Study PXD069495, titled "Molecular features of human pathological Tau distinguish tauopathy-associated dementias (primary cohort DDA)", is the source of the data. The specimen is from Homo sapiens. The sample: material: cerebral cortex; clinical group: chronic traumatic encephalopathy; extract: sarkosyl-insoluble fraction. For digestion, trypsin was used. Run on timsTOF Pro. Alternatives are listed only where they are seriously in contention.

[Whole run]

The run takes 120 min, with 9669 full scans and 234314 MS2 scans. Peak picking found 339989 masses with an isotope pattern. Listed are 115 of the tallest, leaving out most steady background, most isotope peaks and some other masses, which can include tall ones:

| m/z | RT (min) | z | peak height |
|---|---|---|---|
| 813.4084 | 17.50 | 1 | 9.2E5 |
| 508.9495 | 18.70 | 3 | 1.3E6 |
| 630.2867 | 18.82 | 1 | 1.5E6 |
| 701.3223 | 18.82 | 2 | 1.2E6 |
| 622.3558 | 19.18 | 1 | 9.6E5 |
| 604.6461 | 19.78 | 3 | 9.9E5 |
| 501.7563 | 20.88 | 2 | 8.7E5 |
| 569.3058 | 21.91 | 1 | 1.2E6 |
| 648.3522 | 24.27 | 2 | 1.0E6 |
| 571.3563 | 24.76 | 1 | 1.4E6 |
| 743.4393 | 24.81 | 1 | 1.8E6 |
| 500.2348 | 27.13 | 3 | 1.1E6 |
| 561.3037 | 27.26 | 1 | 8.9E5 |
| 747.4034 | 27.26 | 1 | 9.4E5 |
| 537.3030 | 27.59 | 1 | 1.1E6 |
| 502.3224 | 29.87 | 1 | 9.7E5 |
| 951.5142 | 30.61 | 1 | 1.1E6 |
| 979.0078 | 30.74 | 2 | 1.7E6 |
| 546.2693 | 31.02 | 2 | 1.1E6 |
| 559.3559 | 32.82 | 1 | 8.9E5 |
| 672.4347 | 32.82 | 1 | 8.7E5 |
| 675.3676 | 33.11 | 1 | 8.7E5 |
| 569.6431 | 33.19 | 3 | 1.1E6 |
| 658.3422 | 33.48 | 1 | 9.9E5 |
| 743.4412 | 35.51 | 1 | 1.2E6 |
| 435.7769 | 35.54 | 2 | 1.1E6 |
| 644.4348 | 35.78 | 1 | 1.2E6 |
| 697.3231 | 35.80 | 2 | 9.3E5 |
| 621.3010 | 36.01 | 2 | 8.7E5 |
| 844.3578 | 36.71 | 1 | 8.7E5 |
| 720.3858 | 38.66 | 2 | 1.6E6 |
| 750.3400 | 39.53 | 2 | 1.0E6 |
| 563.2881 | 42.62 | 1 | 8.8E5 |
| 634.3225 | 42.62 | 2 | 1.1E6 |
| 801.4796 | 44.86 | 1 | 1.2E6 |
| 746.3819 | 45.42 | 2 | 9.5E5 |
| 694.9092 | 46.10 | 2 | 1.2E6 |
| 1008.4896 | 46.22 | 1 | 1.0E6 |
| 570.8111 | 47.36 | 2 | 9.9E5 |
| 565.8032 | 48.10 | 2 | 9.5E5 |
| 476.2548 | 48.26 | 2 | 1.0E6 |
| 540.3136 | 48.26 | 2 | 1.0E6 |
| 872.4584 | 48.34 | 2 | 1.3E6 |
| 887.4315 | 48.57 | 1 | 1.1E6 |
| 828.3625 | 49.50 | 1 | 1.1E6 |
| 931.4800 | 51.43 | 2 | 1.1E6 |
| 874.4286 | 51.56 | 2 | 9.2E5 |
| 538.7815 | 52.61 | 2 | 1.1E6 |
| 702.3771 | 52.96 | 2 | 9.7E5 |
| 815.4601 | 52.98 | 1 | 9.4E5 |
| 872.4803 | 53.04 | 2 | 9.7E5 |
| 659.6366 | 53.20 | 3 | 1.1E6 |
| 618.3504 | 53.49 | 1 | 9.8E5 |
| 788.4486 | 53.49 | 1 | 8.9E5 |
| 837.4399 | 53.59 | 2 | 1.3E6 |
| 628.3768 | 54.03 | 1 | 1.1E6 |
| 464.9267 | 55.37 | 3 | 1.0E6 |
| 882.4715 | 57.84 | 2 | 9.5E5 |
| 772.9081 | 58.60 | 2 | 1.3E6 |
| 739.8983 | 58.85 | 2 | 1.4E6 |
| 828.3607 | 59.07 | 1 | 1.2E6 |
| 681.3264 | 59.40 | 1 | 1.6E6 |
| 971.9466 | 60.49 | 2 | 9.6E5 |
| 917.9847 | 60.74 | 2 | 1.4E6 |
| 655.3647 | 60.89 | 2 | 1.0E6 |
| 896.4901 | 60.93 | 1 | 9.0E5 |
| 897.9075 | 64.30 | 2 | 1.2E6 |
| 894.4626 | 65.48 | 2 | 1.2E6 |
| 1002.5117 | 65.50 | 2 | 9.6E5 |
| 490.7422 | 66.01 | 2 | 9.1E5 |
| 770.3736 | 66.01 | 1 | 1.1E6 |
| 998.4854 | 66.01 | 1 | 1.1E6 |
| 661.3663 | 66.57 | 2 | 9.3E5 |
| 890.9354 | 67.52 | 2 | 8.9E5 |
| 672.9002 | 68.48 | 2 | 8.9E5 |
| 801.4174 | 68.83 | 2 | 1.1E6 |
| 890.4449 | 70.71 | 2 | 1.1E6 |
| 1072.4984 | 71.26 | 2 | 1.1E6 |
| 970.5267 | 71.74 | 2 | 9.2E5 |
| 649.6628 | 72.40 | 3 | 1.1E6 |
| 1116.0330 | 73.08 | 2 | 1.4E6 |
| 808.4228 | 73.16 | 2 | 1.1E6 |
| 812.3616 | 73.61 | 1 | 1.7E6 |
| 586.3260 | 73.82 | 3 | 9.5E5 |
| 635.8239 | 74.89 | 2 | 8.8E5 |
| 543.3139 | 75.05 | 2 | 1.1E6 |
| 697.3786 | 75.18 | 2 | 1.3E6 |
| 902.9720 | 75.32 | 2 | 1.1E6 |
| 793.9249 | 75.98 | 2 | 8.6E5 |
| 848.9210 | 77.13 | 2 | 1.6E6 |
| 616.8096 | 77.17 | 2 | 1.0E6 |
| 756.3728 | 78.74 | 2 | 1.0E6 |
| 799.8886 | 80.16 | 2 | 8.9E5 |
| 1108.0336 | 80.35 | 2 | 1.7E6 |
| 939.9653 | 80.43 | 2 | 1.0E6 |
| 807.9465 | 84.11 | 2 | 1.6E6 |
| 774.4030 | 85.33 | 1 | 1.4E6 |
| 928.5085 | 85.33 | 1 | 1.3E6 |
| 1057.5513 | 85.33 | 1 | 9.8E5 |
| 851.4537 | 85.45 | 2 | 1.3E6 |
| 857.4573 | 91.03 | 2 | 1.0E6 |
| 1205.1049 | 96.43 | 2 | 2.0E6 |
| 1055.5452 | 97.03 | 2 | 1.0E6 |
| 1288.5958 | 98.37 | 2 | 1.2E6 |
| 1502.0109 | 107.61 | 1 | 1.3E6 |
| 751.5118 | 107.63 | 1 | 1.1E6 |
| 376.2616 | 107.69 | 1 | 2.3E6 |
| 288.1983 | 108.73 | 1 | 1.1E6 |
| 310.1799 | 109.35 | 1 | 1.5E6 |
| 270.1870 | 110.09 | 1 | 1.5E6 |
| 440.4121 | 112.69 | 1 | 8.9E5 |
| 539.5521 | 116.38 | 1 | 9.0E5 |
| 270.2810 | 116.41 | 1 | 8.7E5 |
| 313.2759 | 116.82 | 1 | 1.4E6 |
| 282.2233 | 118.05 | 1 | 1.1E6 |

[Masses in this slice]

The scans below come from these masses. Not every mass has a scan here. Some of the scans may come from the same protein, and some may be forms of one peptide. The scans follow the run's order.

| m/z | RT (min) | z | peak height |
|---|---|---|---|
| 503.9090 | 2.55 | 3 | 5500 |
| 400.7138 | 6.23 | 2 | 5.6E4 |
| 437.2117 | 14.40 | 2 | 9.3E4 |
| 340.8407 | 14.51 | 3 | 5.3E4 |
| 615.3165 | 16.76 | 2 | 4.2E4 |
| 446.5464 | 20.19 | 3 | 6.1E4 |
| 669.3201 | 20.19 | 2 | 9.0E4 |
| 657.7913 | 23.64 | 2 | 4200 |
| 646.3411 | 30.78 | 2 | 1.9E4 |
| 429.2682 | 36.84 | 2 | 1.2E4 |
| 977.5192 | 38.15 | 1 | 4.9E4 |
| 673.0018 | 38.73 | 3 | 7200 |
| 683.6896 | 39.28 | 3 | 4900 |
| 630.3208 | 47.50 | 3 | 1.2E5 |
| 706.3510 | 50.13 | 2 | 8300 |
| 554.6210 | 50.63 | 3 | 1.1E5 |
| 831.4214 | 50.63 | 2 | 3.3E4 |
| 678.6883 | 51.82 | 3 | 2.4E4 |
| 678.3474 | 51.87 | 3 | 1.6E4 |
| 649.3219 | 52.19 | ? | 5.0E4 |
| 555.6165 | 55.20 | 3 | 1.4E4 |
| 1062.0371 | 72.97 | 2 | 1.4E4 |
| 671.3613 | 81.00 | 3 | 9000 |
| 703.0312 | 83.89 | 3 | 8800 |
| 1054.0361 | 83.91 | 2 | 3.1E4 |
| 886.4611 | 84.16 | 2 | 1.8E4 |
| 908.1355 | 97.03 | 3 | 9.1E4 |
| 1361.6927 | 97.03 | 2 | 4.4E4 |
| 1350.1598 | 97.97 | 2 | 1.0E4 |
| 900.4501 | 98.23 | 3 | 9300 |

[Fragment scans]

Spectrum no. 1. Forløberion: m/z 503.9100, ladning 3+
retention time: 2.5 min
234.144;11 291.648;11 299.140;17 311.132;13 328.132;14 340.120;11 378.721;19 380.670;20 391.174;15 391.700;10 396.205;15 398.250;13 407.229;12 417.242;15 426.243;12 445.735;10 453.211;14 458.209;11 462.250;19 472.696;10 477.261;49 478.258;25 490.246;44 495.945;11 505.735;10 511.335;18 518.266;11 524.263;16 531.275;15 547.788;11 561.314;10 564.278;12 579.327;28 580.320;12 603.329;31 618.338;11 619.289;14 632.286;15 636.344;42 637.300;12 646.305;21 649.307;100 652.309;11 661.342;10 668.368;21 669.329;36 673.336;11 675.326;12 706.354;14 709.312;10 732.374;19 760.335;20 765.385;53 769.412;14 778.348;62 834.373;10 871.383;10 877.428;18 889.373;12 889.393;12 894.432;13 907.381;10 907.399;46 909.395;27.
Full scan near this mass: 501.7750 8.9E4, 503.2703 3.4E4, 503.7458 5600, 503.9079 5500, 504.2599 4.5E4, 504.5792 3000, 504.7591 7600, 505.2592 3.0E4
Marked peaks: 477.261 (y3+); 649.307 (y5+); 778.348 (y6+); 907.399 (y7+); 391.174 (b3+); 490.246 (b4+); 603.329 (b5+); 732.374 (b6+); 632.286 (y5-NH3+); 760.335 (y6-H2O+); 380.670 (y6-H2O++); 889.393 (y7-H2O+); 426.243 (b4-CH4SO+); 462.250 (a4+)
Possible peptides: {"RM(ox)SVIEEGDC(pam)KR": "very strong, 99%"}
Protein: Glycogen phosphorylase, brain form (PYGB, P11216)

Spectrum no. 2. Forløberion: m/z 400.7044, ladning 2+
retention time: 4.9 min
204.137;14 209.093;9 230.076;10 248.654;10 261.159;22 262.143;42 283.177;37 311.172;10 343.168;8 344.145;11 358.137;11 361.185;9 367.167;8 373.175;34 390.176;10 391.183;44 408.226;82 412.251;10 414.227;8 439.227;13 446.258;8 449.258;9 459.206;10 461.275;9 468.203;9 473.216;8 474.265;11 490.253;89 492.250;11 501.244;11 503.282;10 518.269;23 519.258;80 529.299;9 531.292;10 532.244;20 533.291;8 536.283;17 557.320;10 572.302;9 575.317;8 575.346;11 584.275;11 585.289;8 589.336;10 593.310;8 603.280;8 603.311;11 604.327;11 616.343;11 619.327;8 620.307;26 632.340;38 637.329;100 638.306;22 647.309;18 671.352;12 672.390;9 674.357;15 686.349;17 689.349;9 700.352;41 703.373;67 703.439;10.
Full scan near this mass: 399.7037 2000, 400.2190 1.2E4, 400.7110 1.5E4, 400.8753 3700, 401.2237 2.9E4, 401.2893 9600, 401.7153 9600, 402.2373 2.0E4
Marked peaks: 204.137 (y2+); 261.159 (y3+); 408.226 (y4+); 536.283 (y5+); 637.329 (y6+); 519.258 (y5-NH3+); 619.327 (y6-H2O+); 620.307 (y6-NH3+); 390.176 (int. QFGG)
Possible peptides: {"YTQFGGK": "very strong, 99%"}
Protein: Proteasome subunit alpha type-4 (PSMA4, P25789)

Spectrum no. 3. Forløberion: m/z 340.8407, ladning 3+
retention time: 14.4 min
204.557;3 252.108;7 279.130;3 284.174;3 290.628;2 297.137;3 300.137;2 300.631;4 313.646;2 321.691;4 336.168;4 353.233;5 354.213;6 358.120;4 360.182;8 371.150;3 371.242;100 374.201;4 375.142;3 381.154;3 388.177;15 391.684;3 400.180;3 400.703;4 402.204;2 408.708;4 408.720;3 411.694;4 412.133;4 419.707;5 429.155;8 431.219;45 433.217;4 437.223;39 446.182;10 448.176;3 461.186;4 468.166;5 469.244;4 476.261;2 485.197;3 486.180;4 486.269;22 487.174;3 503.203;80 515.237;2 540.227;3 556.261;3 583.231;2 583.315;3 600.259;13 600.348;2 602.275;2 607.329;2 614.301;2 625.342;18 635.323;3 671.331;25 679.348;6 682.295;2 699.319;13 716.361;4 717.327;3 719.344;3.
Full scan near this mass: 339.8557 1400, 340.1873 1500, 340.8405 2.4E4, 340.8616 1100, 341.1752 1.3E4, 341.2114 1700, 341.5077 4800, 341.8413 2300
Marked peaks: 371.242 (y3+); 486.269 (y4+); 321.691 (y5++); 408.708 (y6++); 437.223 (y7++); 353.233 (y3-H2O+); 354.213 (y3-NH3+); 469.244 (y4-NH3+); 625.342 (y5-NH3+); 388.177 (int. GC(pam)R); 446.182 (int. C(pam)RD); 503.203 (int. GC(pam)RD)
Possible peptides: {"FGC(pam)RDPVR": "very strong, 99%"}
Protein: Glycogen phosphorylase, brain form (PYGB, P11216) (or a close relative)

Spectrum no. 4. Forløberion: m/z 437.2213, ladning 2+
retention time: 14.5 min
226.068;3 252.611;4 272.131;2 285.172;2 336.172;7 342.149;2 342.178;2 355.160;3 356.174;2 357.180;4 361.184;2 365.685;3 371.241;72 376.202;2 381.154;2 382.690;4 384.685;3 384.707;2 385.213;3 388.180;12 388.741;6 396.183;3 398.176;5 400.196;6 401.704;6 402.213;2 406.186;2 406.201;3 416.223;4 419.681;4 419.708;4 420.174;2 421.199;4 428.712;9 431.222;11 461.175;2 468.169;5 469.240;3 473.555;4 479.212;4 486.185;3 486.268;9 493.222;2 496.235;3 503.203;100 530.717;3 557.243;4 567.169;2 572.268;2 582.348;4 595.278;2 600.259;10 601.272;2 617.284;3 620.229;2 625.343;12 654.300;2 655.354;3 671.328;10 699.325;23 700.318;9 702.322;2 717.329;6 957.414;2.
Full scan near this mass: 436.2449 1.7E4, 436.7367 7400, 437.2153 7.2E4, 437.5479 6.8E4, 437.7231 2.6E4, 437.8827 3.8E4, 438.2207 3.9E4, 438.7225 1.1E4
Marked peaks: 371.241 (y3+); 486.268 (y4+); 388.180 (b3+); 503.203 (b4+); 600.259 (b5+); 699.325 (b6+); 469.240 (y4-NH3+); 625.343 (y5-NH3+); 400.196 (y6-NH3++); 671.328 (a6+); 428.712 (prec-NH3++)
Possible peptides: {"GC(pam)RDPVR": "strong, 90%"}
Protein: Glycogen phosphorylase, brain form (PYGB, P11216) (or a close relative)

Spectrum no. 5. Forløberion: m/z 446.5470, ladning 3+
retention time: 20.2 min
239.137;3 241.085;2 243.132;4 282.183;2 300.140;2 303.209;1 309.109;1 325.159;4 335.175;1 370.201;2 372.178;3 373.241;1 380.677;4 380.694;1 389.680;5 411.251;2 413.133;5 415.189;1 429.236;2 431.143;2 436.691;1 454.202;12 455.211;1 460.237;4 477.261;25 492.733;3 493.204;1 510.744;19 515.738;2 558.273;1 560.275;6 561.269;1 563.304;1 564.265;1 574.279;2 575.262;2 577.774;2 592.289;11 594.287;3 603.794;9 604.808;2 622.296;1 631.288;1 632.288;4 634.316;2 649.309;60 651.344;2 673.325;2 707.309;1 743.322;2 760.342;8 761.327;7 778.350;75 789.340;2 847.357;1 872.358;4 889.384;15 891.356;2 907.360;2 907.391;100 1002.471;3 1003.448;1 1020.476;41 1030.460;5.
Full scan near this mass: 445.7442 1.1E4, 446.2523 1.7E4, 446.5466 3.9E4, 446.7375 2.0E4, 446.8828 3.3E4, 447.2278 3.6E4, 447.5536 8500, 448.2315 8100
Against scan 1, this peptide measures about 172.09 Da lighter. Recurring here: that scan's y3+, y5+, y6+ and y7+. Shifted by that mass: that scan's b6+ to 560.275 (b5+ here).
Marked peaks: 477.261 (y3+); 239.137 (y3++); 592.289 (y4+); 649.309 (y5+); 325.159 (y5++); 778.350 (y6+); 389.680 (y6++); 907.391 (y7+); 454.202 (y7++); 1020.476 (y8+); 510.744 (y8++); 603.794 (y10++); 560.275 (b5+); 460.237 (y3-NH3+); 574.279 (y4-H2O+); 575.262 (y4-NH3+); 632.288 (y5-NH3+); 760.342 (y6-H2O+); 761.327 (y6-NH3+); 380.677 (y6-H2O++); 889.384 (y7-H2O+); 1002.471 (y8-H2O+); 1003.448 (y8-NH3+); 300.140 (b3-H2O+); 243.132 (int. IE); 372.178 (int. IEE); 429.236 (int. SVIE); 431.143 (int. EEGD)
Possible peptides: {"MSVIEEGDC(pam)KR": "very strong, 99%"}
Protein: Glycogen phosphorylase, brain form (PYGB, P11216)

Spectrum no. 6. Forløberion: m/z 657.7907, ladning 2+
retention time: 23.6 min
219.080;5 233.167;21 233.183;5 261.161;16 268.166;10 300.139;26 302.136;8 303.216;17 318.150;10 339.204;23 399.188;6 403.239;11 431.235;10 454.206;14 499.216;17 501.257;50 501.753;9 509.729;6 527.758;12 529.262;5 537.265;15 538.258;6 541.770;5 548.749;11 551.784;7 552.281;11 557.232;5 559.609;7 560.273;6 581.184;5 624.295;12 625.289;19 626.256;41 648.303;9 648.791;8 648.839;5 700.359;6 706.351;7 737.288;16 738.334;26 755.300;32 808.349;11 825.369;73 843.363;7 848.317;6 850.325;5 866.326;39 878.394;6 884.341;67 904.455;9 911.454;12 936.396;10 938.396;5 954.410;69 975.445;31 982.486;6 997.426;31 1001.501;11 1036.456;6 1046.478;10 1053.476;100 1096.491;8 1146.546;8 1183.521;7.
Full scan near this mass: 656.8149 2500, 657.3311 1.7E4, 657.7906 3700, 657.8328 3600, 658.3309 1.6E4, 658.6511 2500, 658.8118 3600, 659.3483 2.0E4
Relative to scan 5, this peptide measures about 23.05 Da lighter. Recurring here: scan 5's b5+. Shifted by that mass: scan 5's y3+ to 454.206, y5+ to 626.256, y6+ to 755.300, y7+ to 884.341, y8+ to 997.426.
Marked peaks: 303.216 (y2+); 454.206 (y3+); 626.256 (y5+); 755.300 (y6+); 884.341 (y7+); 997.426 (y8+); 499.216 (y8++); 1096.491 (y9+); 548.749 (y9++); 1183.521 (y10+); 219.080 (b2+); 318.150 (b3+); 431.235 (b4+); 560.273 (b5+); 737.288 (y6-H2O+); 866.326 (y7-H2O+); 300.139 (b3-H2O+); 843.363 (b8-H2O+); 403.239 (a4+); 648.791 (prec-H2O++)
Possible peptides: {"MSVIEEGDC(triox)KR": "strong, 90%"}
Protein: Glycogen phosphorylase, brain form (PYGB, P11216)

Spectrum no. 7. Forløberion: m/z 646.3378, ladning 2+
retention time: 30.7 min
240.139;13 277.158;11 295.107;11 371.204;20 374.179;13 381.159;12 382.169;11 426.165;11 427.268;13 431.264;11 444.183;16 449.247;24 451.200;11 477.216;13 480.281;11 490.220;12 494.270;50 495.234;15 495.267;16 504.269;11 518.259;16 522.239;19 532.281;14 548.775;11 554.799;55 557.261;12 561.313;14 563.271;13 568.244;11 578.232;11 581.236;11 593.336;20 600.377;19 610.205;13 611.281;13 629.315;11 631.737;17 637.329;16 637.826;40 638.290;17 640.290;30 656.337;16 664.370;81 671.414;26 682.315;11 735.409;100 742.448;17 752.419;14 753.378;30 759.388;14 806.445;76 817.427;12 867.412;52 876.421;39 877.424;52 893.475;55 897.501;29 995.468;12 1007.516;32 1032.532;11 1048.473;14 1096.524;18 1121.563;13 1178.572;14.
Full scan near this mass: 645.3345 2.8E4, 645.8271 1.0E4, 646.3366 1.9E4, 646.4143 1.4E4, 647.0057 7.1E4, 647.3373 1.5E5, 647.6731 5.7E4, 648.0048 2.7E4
Marked peaks: 494.270 (y4+); 593.336 (y5+); 664.370 (y6+); 735.409 (y7+); 806.445 (y8+); 893.475 (y9+); 1007.516 (y10+); 504.269 (y10++); 1121.563 (y11+); 1178.572 (y12+); 557.261 (b6+); 671.414 (y7-CH4SO+); 742.448 (y8-CH4SO+); 495.267 (y10-H2O++); 382.169 (b4-NH3+); 611.281 (b7-NH3+); 682.315 (b8-NH3+); 637.329 (prec-H2O++); 637.826 (prec-NH3++)
Possible peptides: {"IGNNSAAAVSM(ox)LK": "very strong, 99%"}
Protein: Proteasome subunit alpha type-4 (PSMA4, P25789)

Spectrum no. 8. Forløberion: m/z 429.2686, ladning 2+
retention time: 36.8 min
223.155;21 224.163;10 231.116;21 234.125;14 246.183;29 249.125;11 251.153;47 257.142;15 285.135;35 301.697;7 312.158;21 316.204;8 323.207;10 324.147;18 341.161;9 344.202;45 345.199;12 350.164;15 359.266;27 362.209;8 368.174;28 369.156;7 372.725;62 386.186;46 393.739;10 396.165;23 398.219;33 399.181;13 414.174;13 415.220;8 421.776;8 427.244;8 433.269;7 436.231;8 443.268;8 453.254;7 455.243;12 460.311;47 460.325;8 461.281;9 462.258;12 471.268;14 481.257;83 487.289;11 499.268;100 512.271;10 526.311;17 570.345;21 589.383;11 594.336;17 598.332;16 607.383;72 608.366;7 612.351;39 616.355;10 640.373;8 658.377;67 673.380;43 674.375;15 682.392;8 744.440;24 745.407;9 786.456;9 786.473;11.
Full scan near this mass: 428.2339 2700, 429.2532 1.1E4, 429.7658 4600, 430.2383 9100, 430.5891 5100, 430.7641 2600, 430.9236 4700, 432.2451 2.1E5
Marked peaks: 246.183 (y2+); 359.266 (y3+); 460.311 (y4+); 607.383 (y5+); 744.440 (y6+); 372.725 (y6++); 251.153 (b2+); 398.219 (b3+); 499.268 (b4+); 612.351 (b5+); 481.257 (b4-H2O+); 594.336 (b5-H2O+); 223.155 (a2+); 249.125 (int. FT); 257.142 (int. HF-CO); 285.135 (int. HF); 362.209 (int. FTL); 368.174 (int. HFT-H2O); 386.186 (int. HFT)
Possible peptides: {"LHFTLVK": "very strong, 98%"}
Protein: Glycogen phosphorylase, brain form (PYGB, P11216) (or a close relative)

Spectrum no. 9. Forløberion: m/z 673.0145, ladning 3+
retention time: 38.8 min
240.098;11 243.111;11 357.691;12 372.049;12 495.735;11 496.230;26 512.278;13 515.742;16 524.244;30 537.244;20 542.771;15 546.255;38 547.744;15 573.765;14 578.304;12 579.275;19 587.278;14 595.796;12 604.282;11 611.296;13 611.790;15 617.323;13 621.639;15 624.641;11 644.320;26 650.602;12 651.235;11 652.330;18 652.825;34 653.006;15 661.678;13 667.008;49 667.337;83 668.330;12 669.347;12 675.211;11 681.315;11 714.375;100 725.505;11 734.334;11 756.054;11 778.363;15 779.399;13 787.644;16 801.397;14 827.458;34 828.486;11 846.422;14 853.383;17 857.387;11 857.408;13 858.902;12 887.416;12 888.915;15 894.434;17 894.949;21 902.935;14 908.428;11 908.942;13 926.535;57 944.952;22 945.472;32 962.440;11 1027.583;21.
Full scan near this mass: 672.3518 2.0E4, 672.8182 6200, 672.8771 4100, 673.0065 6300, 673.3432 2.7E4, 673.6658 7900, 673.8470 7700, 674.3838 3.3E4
Marked peaks: 617.323 (y5+); 714.375 (y6+); 357.691 (y6++); 827.458 (y7+); 926.535 (y8+); 1027.583 (y9+); 894.434 (y15++); 944.952 (y16++); 853.383 (b7+); 495.735 (b8++); 546.255 (b9++); 595.796 (b10++); 652.330 (b11++); 537.244 (b9-H2O++); 587.278 (b10-NH3++); 667.008 (prec-H2O+++); 667.337 (prec-NH3+++)
Possible peptides: {"KTC(pam)AYTNHTVLPEALER": "very strong, 99%"}
Protein: Glycogen phosphorylase, brain form (PYGB, P11216)

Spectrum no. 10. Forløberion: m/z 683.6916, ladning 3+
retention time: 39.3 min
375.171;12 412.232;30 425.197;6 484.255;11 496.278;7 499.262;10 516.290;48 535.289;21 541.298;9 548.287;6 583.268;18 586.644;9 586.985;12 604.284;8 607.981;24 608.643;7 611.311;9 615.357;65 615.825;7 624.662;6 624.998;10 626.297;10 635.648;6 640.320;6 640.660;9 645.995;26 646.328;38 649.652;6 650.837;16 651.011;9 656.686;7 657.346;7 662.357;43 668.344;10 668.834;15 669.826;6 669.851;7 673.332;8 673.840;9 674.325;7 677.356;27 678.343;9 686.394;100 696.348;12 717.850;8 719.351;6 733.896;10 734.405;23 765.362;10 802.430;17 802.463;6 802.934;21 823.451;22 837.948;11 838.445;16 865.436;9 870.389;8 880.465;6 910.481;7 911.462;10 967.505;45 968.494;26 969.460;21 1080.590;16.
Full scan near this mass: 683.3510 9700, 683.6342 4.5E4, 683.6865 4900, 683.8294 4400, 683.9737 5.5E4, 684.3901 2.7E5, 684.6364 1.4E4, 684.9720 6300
Marked peaks: 516.290 (y5+); 615.357 (y6+); 686.394 (y7+); 823.451 (y8+); 412.232 (y8++); 910.481 (y9+); 967.505 (y10+); 484.255 (y10++); 1080.590 (y11+); 677.356 (y13++); 733.896 (y14++); 802.430 (y15++); 837.948 (y16++); 911.462 (y17++); 607.981 (y17+++); 968.494 (y18++); 645.995 (y18+++); 375.171 (b3+); 583.268 (b5+); 696.348 (b6+); 870.389 (b7+); 969.460 (b8+); 717.850 (b13++); 499.262 (y5-NH3+); 668.344 (y13-H2O++); 668.834 (y13-NH3++); 678.343 (b6-H2O+); 673.332 (b12-H2O++); 662.357 (prec-CH4SO+++); 425.197 (int. HLC(pam)); 646.328 (y18+++ 13C); 673.840 (b12-H2O++ 13C); 802.934 (y15++ 13C); 838.445 (y16++ 13C)
Possible peptides: {"INM(ox)AHLC(pam)VIGSHAVNGVAR": "very strong, 99%"}
Protein: Glycogen phosphorylase, brain form (PYGB, P11216)

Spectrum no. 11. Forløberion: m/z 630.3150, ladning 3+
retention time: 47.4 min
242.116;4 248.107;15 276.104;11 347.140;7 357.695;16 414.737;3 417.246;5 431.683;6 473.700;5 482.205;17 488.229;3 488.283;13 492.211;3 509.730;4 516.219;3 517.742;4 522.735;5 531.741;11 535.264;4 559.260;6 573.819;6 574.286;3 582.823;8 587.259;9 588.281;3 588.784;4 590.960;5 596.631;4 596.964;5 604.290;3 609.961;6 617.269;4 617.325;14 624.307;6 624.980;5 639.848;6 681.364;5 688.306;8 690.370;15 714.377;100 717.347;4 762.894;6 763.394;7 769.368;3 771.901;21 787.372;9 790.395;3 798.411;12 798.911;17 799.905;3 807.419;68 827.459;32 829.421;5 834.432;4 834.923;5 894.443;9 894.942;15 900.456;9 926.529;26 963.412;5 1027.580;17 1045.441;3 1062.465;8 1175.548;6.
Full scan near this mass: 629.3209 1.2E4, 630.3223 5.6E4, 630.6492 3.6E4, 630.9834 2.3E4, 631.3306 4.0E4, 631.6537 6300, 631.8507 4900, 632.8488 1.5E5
Compared with scan 9, the neutral mass is about 128.10 Da lighter. Recurring here: scan 9's y5+, y6+, y6++, y7+, y8+, y9+ and y15++. Moved by the same mass, divided by the ion's charge: that scan's b8++ to 431.683 (b7++ here), b9++ to 482.205 (b8++ here), b10++ to 531.741 (b9++ here), b11++ to 588.281 (b10++ here).
Marked peaks: 417.246 (y3+); 488.283 (y4+); 617.325 (y5+); 714.377 (y6+); 357.695 (y6++); 827.459 (y7+); 926.529 (y8+); 1027.580 (y9+); 582.823 (y10++); 639.848 (y11++); 690.370 (y12++); 771.901 (y13++); 807.419 (y14++); 894.443 (y15++); 596.631 (y15+++); 276.104 (b2+); 347.140 (b3+); 431.683 (b7++); 963.412 (b8+); 482.205 (b8++); 1062.465 (b9+); 531.741 (b9++); 1175.548 (b10+); 588.281 (b10++); 573.819 (y10-H2O++); 681.364 (y12-H2O++); 762.894 (y13-H2O++); 763.394 (y13-NH3++); 798.411 (y14-H2O++); 798.911 (y14-NH3++); 1045.441 (b9-NH3+); 522.735 (b9-H2O++); 248.107 (a2+); 624.307 (prec-H2O+++); 516.219 (int. YTNH); 588.784 (b10++ 13C); 596.964 (y15+++ 13C); 894.942 (y15++ 13C)
Possible peptides: {"TC(pam)AYTNHTVLPEALER": "very strong, 99%"}
Protein: Glycogen phosphorylase, brain form (PYGB, P11216) (or a close relative)

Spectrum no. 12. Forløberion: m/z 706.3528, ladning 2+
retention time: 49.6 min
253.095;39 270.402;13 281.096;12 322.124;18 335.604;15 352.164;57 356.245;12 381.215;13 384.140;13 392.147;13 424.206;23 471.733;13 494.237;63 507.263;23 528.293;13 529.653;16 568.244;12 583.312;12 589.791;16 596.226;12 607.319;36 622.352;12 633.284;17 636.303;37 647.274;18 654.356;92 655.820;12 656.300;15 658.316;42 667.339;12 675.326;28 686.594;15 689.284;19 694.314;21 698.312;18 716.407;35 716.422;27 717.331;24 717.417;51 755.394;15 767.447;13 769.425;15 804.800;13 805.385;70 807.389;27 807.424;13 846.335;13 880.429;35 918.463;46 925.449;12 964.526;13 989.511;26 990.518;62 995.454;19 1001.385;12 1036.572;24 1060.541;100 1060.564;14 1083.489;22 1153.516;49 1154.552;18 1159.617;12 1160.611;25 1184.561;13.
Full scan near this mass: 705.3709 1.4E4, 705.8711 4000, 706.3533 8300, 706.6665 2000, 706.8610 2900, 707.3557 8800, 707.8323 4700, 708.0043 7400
Marked peaks: 658.316 (y6+); 805.385 (y7+); 918.463 (y8+); 989.511 (y9+); 1060.541 (y10+); 1159.617 (y11+); 253.095 (b2+); 352.164 (b3+); 494.237 (b5+); 607.319 (b6+)
Possible peptides: {"DHVAALFPGDVDR": "very strong, 99%"}
Protein: Glycogen phosphorylase, brain form (PYGB, P11216)

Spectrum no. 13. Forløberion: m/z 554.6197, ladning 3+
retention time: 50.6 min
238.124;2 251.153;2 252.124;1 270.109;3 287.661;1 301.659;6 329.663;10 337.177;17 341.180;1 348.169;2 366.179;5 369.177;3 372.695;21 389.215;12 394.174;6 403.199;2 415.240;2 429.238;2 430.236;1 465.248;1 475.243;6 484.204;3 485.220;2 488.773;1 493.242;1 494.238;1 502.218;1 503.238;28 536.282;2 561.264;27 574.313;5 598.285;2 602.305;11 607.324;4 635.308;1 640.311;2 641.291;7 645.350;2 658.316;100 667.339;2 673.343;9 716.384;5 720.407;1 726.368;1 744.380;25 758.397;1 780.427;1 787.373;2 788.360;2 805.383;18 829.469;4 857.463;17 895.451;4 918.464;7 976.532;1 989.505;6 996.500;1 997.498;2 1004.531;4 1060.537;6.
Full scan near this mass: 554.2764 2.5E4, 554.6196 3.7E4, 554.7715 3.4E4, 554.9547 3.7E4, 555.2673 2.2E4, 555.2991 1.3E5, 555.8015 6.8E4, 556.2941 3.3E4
Against scan 12, the neutral mass is about 250.15 Da heavier. Shared peaks include that scan's y6+, y7+, y8+, y9+ and y10+. Moved by the same mass: scan 12's b2+ to 503.238 (b4+ here), b3+ to 602.305 (b5+ here), b5+ to 744.380 (b7+ here), b6+ to 857.463 (b8+ here).
Marked peaks: 389.215 (y3+); 561.264 (y5+); 658.316 (y6+); 329.663 (y6++); 805.383 (y7+); 403.199 (y7++); 918.464 (y8+); 989.505 (y9+); 1060.537 (y10+); 251.153 (b2+); 366.179 (b3+); 503.238 (b4+); 252.124 (b4++); 602.305 (b5+); 301.659 (b5++); 673.343 (b6+); 337.177 (b6++); 744.380 (b7+); 372.695 (b7++); 857.463 (b8+); 429.238 (b8++); 1004.531 (b9+); 640.311 (y6-H2O+); 641.291 (y6-NH3+); 787.373 (y7-H2O+); 788.360 (y7-NH3+); 348.169 (b3-H2O+); 485.220 (b4-H2O+); 726.368 (b7-H2O+); 475.243 (a4+); 574.313 (a5+); 645.350 (a6+); 716.384 (a7+); 829.469 (a8+); 976.532 (a9+); 270.109 (int. PGD); 369.177 (int. PGDV); 465.248 (int. LDHV); 484.204 (int. PGDVD)
Possible peptides: {"HLDHVAALFPGDVDR": "very strong, 99%"}
Protein: Glycogen phosphorylase, brain form (PYGB, P11216)
Likely interfering peptide: ITDLYTDLR (2+), giving 667.339 (y5+); 780.427 (y6+); 895.451 (y7+); 996.500 (y8+)

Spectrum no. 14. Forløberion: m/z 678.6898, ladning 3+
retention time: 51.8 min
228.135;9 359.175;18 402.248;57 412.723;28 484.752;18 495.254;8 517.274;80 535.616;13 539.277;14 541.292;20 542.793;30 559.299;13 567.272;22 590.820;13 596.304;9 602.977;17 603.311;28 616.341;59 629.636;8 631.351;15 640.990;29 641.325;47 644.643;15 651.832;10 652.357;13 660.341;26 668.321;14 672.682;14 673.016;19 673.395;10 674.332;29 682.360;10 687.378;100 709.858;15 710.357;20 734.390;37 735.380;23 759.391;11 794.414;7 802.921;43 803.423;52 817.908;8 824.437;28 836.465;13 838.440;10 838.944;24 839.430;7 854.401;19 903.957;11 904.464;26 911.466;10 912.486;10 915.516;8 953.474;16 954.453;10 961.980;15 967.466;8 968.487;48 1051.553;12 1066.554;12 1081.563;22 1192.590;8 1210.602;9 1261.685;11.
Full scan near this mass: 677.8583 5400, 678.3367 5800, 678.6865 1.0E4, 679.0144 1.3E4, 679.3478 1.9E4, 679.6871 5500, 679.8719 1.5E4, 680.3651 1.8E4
Against scan 10, the neutral mass is about 15.01 Da lighter. Shifted by that mass, divided by the ion's charge: scan 10's y17++ to 903.957, y17+++ to 602.977, y18+++ to 640.990.
Marked peaks: 402.248 (y4+); 517.274 (y5+); 616.341 (y6+); 687.378 (y7+); 824.437 (y8+); 412.723 (y8++); 911.466 (y9+); 968.487 (y10+); 484.752 (y10++); 541.292 (y11++); 590.820 (y12++); 734.390 (y14++); 802.921 (y15++); 838.440 (y16++); 559.299 (y16+++); 903.957 (y17++); 602.977 (y17+++); 640.990 (y18+++); 228.135 (b2+); 359.175 (b3+); 567.272 (b5+); 854.401 (b7+); 953.474 (b8+); 1066.554 (b9+); 1210.602 (b11+); 674.332 (b12++); 709.858 (b13++); 759.391 (b14++); 794.414 (y15-NH3++); 1192.590 (b11-H2O+); 539.277 (a5+); 672.682 (prec-H2O+++); 673.016 (prec-NH3+++); 603.311 (y17+++ 13C); 641.325 (y18+++ 13C); 710.357 (b13++ 13C); 803.423 (y15++ 13C)
Possible peptides: {"INMAHLC(pam)VIGSHAVN(deam)GVAR": "very strong, 99%"}
Protein: Glycogen phosphorylase, brain form (PYGB, P11216)

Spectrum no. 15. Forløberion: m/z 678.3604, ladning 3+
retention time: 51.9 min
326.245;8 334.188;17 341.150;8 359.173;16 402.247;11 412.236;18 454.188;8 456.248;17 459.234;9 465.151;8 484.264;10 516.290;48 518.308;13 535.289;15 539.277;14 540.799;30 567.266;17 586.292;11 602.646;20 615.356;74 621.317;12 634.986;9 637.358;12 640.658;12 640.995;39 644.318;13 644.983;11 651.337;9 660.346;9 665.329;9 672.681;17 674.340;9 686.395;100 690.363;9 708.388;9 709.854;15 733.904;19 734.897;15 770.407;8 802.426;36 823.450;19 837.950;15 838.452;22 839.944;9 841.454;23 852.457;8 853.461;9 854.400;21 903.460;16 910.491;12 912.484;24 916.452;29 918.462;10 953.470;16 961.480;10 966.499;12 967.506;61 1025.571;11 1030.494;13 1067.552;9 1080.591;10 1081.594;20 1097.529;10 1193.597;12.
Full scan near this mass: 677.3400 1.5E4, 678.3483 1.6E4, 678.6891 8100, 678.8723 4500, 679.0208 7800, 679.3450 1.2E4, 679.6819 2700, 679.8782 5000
Compared with scan 14, this peptide measures about 0.99 Da lighter. The peaks in common include that scan's b3+, b5+, b7+, b8+, b12++, b13++ and y4+. Shifted by that mass, divided by the ion's charge: scan 14's y5+ to 516.290, y6+ to 615.356, y7+ to 686.395, y8+ to 823.450, y8++ to 412.236.
Marked peaks: 402.247 (y4+); 516.290 (y5+); 615.356 (y6+); 686.395 (y7+); 823.450 (y8+); 412.236 (y8++); 910.491 (y9+); 967.506 (y10+); 484.264 (y10++); 1080.591 (y11+); 540.799 (y11++); 733.904 (y14++); 802.426 (y15++); 837.950 (y16++); 903.460 (y17++); 602.646 (y17+++); 640.658 (y18+++); 359.173 (b3+); 567.266 (b5+); 854.400 (b7+); 953.470 (b8+); 674.340 (b12++); 709.854 (b13++); 1193.597 (b11-NH3+); 665.329 (b12-H2O++); 539.277 (a5+); 672.681 (prec-NH3+++); 454.188 (int. NMAH); 838.452 (y16++ 13C)
Possible peptides: {"INMAHLC(pam)VIGSHAVNGVAR": "very strong, 99%"}
Protein: Glycogen phosphorylase, brain form (PYGB, P11216)

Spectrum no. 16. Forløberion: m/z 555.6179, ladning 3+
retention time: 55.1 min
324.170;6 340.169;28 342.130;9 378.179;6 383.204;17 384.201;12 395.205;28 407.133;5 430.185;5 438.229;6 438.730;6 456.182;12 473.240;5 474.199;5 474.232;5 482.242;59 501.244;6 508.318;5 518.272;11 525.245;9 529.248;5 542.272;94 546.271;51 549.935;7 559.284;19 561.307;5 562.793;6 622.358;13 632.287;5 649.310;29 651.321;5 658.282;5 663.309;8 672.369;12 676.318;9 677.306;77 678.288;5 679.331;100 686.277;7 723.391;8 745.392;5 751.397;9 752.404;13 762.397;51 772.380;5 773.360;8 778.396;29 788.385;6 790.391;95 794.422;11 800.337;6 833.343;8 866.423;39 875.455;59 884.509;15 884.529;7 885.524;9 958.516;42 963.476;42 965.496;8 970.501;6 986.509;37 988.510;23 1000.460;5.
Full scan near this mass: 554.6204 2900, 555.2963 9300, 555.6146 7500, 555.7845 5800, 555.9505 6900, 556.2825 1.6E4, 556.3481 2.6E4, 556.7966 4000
Marked peaks: 395.205 (y3+); 542.272 (y4+); 679.331 (y5+); 340.169 (y5++); 778.396 (y6+); 875.455 (y7+); 438.229 (y7++); 383.204 (b3+); 546.271 (b4+); 677.306 (b5+); 790.391 (b6+); 986.509 (b8+); 378.179 (y3-NH3+); 525.245 (y4-NH3+); 772.380 (b6-H2O+); 773.360 (b6-NH3+); 518.272 (a4+); 649.310 (a5+); 762.397 (a6+); 958.516 (a8+); 549.935 (prec-NH3+++); 384.201 (int. VHF); 438.730 (y7++ 13C)
Possible peptides: {"RPEYMLPVHFYGR": "very strong, 99%"}
Protein: Glycogen phosphorylase, brain form (PYGB, P11216)

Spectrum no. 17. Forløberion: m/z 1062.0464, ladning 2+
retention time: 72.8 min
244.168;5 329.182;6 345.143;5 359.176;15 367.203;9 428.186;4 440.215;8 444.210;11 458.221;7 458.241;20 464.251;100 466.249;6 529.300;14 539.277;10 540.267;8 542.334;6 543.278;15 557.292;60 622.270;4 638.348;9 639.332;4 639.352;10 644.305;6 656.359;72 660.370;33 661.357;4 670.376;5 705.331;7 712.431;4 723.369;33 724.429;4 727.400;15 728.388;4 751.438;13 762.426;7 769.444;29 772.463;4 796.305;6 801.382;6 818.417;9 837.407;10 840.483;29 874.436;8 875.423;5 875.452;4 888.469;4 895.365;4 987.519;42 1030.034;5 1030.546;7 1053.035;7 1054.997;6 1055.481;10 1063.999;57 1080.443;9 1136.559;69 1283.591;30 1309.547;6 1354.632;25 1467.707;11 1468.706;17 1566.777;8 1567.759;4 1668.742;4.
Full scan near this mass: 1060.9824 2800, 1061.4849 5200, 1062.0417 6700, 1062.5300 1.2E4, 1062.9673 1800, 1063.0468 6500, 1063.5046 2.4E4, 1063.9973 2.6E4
Marked peaks: 367.203 (y3+); 464.251 (y4+); 660.370 (y6+); 1136.559 (y10+); 1283.591 (y11+); 1354.632 (y12+); 1467.707 (y13+); 1566.777 (y14+); 458.221 (b4+); 557.292 (b5+); 656.359 (b6+); 769.444 (b7+); 840.483 (b8+); 987.519 (b9+); 888.469 (y16-H2O++); 440.215 (b4-H2O+); 539.277 (b5-H2O+); 540.267 (b5-NH3+); 638.348 (b6-H2O+); 639.332 (b6-NH3+); 751.438 (b7-H2O+); 529.300 (a5+); 1030.034 (prec-CH4SO++); 1053.035 (prec-H2O++); 329.182 (int. TQV); 444.210 (int. DTQV); 1468.706 (y13+ 13C)
Possible peptides: {"LDTQVVLAM(ox)PYDTPVPGYK": "very strong, 99%"}
Protein: Glycogen phosphorylase, brain form (PYGB, P11216)

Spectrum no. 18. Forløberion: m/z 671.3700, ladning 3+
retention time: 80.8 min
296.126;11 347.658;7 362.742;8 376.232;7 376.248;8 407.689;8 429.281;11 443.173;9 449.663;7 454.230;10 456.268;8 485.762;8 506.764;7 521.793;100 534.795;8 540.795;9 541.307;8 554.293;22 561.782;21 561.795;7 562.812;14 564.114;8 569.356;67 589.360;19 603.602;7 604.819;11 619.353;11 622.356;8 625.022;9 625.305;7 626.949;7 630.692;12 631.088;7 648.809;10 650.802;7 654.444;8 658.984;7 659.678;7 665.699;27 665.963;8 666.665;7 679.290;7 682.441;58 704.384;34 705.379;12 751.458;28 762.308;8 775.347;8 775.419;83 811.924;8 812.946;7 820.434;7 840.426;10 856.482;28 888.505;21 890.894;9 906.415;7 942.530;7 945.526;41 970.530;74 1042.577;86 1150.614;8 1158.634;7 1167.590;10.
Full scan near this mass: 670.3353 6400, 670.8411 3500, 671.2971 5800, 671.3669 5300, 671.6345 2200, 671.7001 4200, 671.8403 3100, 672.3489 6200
Marked peaks: 589.360 (y5+); 704.384 (y6+); 775.419 (y7+); 888.505 (y8+); 945.526 (y9+); 1042.577 (y10+); 521.793 (y10++); 456.268 (b3+); 569.356 (b4+); 682.441 (b5+); 856.482 (b6+); 970.530 (b7+); 562.812 (b9++); 619.353 (b10++); 554.293 (b9-NH3++); 654.444 (a5+); 942.530 (a7+); 665.699 (prec-NH3+++); 443.173 (int. C(pam)NPG); 454.230 (int. PGLAD)
Possible peptides: {"RWLLLC(pam)NPGLADTIVEK": "very strong, 99%"}
Protein: Glycogen phosphorylase, brain form (PYGB, P11216)

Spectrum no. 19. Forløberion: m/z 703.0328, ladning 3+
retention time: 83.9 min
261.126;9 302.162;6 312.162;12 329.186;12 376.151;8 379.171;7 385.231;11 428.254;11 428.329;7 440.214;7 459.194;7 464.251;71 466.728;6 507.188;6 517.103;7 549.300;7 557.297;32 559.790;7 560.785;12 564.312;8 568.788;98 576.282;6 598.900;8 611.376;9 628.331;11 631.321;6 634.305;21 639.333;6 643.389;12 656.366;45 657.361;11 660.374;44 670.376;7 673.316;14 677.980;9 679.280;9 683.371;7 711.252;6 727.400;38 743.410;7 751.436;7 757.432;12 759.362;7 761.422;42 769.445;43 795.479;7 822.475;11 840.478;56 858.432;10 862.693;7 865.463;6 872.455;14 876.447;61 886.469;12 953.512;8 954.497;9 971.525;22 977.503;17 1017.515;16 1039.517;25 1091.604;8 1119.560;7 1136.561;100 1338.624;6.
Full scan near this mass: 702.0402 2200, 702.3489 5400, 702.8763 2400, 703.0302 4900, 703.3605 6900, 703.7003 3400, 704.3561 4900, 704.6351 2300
Against scan 17, this peptide measures about 16.00 Da lighter. Shared peaks include that scan's b5+, b6+, b7+, b8+, y4+, y6+ and y10+. Moved by the same mass: that scan's b9+ to 971.525, y12+ to 1338.624.
Marked peaks: 464.251 (y4+); 660.374 (y6+); 761.422 (y7+); 876.447 (y8+); 1039.517 (y9+); 1136.561 (y10+); 568.788 (y10++); 634.305 (y11++); 1338.624 (y12+); 557.297 (b5+); 656.366 (b6+); 769.445 (b7+); 840.478 (b8+); 971.525 (b9+); 743.410 (y7-H2O+); 858.432 (y8-H2O+); 559.790 (y10-H2O++); 440.214 (b4-H2O+); 639.333 (b6-NH3+); 751.436 (b7-H2O+); 822.475 (b8-H2O+); 953.512 (b9-H2O+); 954.497 (b9-NH3+); 261.126 (int. PY); 376.151 (int. PYD); 428.254 (int. TQVV); 507.188 (int. MPYD); 673.316 (int. PYDTPV)
Possible peptides: {"LDTQVVLAMPYDTPVPGYK": "very strong, 99%"}
Protein: Glycogen phosphorylase, brain form (PYGB, P11216)

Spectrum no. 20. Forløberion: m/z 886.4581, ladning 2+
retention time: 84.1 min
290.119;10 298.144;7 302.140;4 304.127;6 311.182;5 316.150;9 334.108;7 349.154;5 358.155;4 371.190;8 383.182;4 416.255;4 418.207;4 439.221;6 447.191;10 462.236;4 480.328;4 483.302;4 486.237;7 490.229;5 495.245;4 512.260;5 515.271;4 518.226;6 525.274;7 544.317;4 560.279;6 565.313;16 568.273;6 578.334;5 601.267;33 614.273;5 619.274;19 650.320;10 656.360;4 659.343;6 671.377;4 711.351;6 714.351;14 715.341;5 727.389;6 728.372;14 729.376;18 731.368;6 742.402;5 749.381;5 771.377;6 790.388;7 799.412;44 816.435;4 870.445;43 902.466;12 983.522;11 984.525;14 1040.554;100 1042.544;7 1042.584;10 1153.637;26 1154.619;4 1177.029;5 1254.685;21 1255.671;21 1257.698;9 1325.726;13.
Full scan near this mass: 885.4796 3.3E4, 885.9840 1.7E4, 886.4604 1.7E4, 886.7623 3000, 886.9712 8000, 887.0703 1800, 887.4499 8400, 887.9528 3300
Marked peaks: 565.313 (y5+); 728.372 (y6+); 799.412 (y7+); 870.445 (y8+); 983.522 (y9+); 1040.554 (y10+); 1153.637 (y11+); 1254.685 (y12+); 1325.726 (y13+); 316.150 (b3+); 447.191 (b4+); 518.226 (b5+); 619.274 (b6+); 902.466 (b9+); 711.351 (y6-NH3+); 512.260 (y10-NH3++); 298.144 (b3-H2O+); 601.267 (b6-H2O+); 714.351 (b7-H2O+); 771.377 (b8-H2O+); 290.119 (int. SMA); 334.108 (int. DSM)
Possible peptides: {"LDSMATLGLAAYGYGIR": "very strong, 98%"}
Protein: Glycogen phosphorylase, brain form (PYGB, P11216) (or a close relative)

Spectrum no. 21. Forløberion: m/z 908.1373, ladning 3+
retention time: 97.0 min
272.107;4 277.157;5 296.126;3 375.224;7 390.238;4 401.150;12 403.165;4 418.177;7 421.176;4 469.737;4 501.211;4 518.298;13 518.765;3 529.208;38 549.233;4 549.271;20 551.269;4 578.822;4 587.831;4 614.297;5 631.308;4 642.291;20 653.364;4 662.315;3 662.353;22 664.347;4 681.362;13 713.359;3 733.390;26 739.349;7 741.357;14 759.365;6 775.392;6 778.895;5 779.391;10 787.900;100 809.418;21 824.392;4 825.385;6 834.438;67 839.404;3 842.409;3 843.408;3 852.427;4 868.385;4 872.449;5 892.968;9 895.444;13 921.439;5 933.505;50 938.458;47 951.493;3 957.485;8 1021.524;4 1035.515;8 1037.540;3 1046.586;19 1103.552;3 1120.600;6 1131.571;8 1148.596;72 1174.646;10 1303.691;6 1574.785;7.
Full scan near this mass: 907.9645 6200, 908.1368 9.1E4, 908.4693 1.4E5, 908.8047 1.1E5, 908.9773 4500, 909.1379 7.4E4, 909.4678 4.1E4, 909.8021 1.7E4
Marked peaks: 375.224 (y3+); 549.271 (y4+); 662.353 (y5+); 733.390 (y6+); 834.438 (y7+); 933.505 (y8+); 1046.586 (y9+); 1174.646 (y10+); 587.831 (y10++); 1303.691 (y11+); 1574.785 (y13+); 787.900 (y13++); 892.968 (y15++); 957.485 (y16++); 1021.524 (y17++); 277.157 (b2+); 390.238 (b3+); 518.298 (b4+); 681.362 (b5+); 809.418 (b6+); 938.458 (b7+); 1035.515 (b8+); 1148.596 (b9+); 578.822 (y10-H2O++); 778.895 (y13-H2O++); 779.391 (y13-NH3++); 921.439 (b7-NH3+); 1131.571 (b9-NH3+); 653.364 (a5+); 1120.600 (a9+); 272.107 (int. PC(pam)); 401.150 (int. PC(pam)E); 403.165 (int. LC(pam)D); 529.208 (int. PC(pam)EQ); 549.233 (int. QYQE); 642.291 (int. PC(pam)EQL); 741.357 (int. PC(pam)EQLV)
Possible peptides: {"YLLQYQEPIPC(pam)EQLVTALC(pam)DIK": "very strong, 99%"}
Protein: Proteasome subunit alpha type-4 (PSMA4, P25789)

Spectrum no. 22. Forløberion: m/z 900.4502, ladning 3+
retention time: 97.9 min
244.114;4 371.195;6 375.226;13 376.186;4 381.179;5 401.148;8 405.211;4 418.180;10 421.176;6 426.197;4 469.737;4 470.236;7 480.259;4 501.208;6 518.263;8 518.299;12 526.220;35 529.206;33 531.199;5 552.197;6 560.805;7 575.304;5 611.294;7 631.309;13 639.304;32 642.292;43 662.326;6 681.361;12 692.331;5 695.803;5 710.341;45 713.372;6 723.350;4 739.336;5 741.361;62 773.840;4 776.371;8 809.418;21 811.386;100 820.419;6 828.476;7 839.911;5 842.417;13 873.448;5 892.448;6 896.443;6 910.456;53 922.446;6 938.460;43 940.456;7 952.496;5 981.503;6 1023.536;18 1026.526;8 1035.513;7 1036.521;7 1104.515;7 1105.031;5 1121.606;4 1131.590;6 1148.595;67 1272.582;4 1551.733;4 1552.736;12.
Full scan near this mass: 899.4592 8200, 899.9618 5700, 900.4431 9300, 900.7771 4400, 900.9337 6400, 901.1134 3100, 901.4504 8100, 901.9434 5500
Compared with scan 21, the neutral mass is about 23.06 Da lighter. Recurring here: that scan's b4+, b5+, b6+, b7+, b8+, b9+ and y3+. Moved by the same mass: that scan's y4+ to 526.220, y5+ to 639.304, y6+ to 710.341, y7+ to 811.386, y8+ to 910.456.
Marked peaks: 375.226 (y3+); 526.220 (y4+); 639.304 (y5+); 710.341 (y6+); 811.386 (y7+); 910.456 (y8+); 1023.536 (y9+); 1551.733 (y13+); 776.371 (y13++); 518.299 (b4+); 681.361 (b5+); 809.418 (b6+); 938.460 (b7+); 1035.513 (b8+); 1148.595 (b9+); 692.331 (y6-H2O+); 892.448 (y8-H2O+); 371.195 (int. EQL); 401.148 (int. PC(pam)E); 405.211 (int. LQY); 529.206 (int. PC(pam)EQ); 642.292 (int. PC(pam)EQL); 741.361 (int. PC(pam)EQLV); 1036.521 (b8+ 13C)
Possible peptides: {"YLLQYQEPIPC(pam)EQLVTALC(triox)DIK": "strong, 90%"}
Protein: Proteasome subunit alpha type-4 (PSMA4, P25789)

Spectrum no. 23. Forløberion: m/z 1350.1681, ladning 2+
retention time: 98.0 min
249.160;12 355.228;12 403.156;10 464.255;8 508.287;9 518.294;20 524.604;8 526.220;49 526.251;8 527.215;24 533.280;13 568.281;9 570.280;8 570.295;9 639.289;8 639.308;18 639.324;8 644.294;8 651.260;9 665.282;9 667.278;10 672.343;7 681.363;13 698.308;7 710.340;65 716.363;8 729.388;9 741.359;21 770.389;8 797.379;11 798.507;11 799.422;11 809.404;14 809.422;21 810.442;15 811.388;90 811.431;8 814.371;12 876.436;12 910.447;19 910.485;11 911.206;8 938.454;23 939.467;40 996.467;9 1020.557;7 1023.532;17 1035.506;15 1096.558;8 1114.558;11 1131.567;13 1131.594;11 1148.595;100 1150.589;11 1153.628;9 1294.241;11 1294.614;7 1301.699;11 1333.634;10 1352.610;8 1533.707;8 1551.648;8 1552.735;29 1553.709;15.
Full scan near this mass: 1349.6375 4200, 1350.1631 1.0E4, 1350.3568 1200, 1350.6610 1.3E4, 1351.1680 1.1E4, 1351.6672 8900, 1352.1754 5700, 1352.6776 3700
The same neutral mass and time as scan 22, whose b8+, b9+, y4+, y5+, y6+, y7+, y8+ and y9+ recur. So it is probably the same peptide, although on its own this scan gives no match.
Marked peaks: no ion series assigned
Possible peptides: unassigned

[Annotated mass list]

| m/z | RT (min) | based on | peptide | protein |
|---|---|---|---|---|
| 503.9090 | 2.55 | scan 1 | RM(ox)SVIEEGDC(pam)KR | PYGB |
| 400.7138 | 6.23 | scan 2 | YTQFGGK | PSMA4 |
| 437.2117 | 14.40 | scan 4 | GC(pam)RDPVR | PYGB (or a close relative) |
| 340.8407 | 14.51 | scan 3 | FGC(pam)RDPVR | PYGB (or a close relative) |
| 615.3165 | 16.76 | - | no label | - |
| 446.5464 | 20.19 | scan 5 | MSVIEEGDC(pam)KR | PYGB |
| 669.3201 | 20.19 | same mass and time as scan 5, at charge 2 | MSVIEEGDC(pam)KR | PYGB |
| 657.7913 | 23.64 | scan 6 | MSVIEEGDC(triox)KR | PYGB |
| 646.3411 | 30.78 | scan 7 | IGNNSAAAVSM(ox)LK | PSMA4 |
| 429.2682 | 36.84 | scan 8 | LHFTLVK | PYGB (or a close relative) |
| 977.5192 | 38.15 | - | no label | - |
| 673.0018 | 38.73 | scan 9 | KTC(pam)AYTNHTVLPEALER | PYGB |
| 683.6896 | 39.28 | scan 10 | INM(ox)AHLC(pam)VIGSHAVNGVAR | PYGB |
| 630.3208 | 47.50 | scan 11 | TC(pam)AYTNHTVLPEALER | PYGB (or a close relative) |
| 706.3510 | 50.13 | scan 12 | DHVAALFPGDVDR | PYGB |
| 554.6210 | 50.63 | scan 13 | HLDHVAALFPGDVDR | PYGB |
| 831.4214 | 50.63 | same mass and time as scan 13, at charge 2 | HLDHVAALFPGDVDR | PYGB |
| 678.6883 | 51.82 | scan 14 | INMAHLC(pam)VIGSHAVN(deam)GVAR | PYGB |
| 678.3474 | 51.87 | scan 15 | INMAHLC(pam)VIGSHAVNGVAR | PYGB |
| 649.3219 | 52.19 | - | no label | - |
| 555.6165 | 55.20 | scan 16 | RPEYMLPVHFYGR | PYGB |
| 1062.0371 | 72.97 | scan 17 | LDTQVVLAM(ox)PYDTPVPGYK | PYGB |
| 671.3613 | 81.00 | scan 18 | RWLLLC(pam)NPGLADTIVEK | PYGB |
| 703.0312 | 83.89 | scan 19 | LDTQVVLAMPYDTPVPGYK | PYGB |
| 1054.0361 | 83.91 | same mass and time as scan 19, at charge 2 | LDTQVVLAMPYDTPVPGYK | PYGB |
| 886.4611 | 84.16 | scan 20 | LDSMATLGLAAYGYGIR | PYGB (or a close relative) |
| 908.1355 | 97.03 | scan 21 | YLLQYQEPIPC(pam)EQLVTALC(pam)DIK | PSMA4 |
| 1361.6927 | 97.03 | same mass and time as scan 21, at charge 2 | YLLQYQEPIPC(pam)EQLVTALC(pam)DIK | PSMA4 |
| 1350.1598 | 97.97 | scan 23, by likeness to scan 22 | YLLQYQEPIPC(pam)EQLVTALC(triox)DIK | PSMA4 |
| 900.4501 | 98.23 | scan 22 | YLLQYQEPIPC(pam)EQLVTALC(triox)DIK | PSMA4 |

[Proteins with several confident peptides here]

- Scans 1, 3, 4, 5, 6, 8, 9, 10, 11, 12, 13, 14, 15, 16, 17, 18, 19 and 20: 14 peptides of Glycogen phosphorylase, brain form (PYGB, P11216). These scans cover residues 36-42, 145-161, 194-206, 217-235, 317-324, 371-387, 411-425, 428-458 and 491-507 of its 843 residues. 5 of the peptides could also come from a close relative.
- Scans 2, 7, 21 and 22: 3 peptides of Proteasome subunit alpha type-4 (PSMA4, P25789). These scans cover residues 97-118, 121-127 and 164-176 of its 261 residues.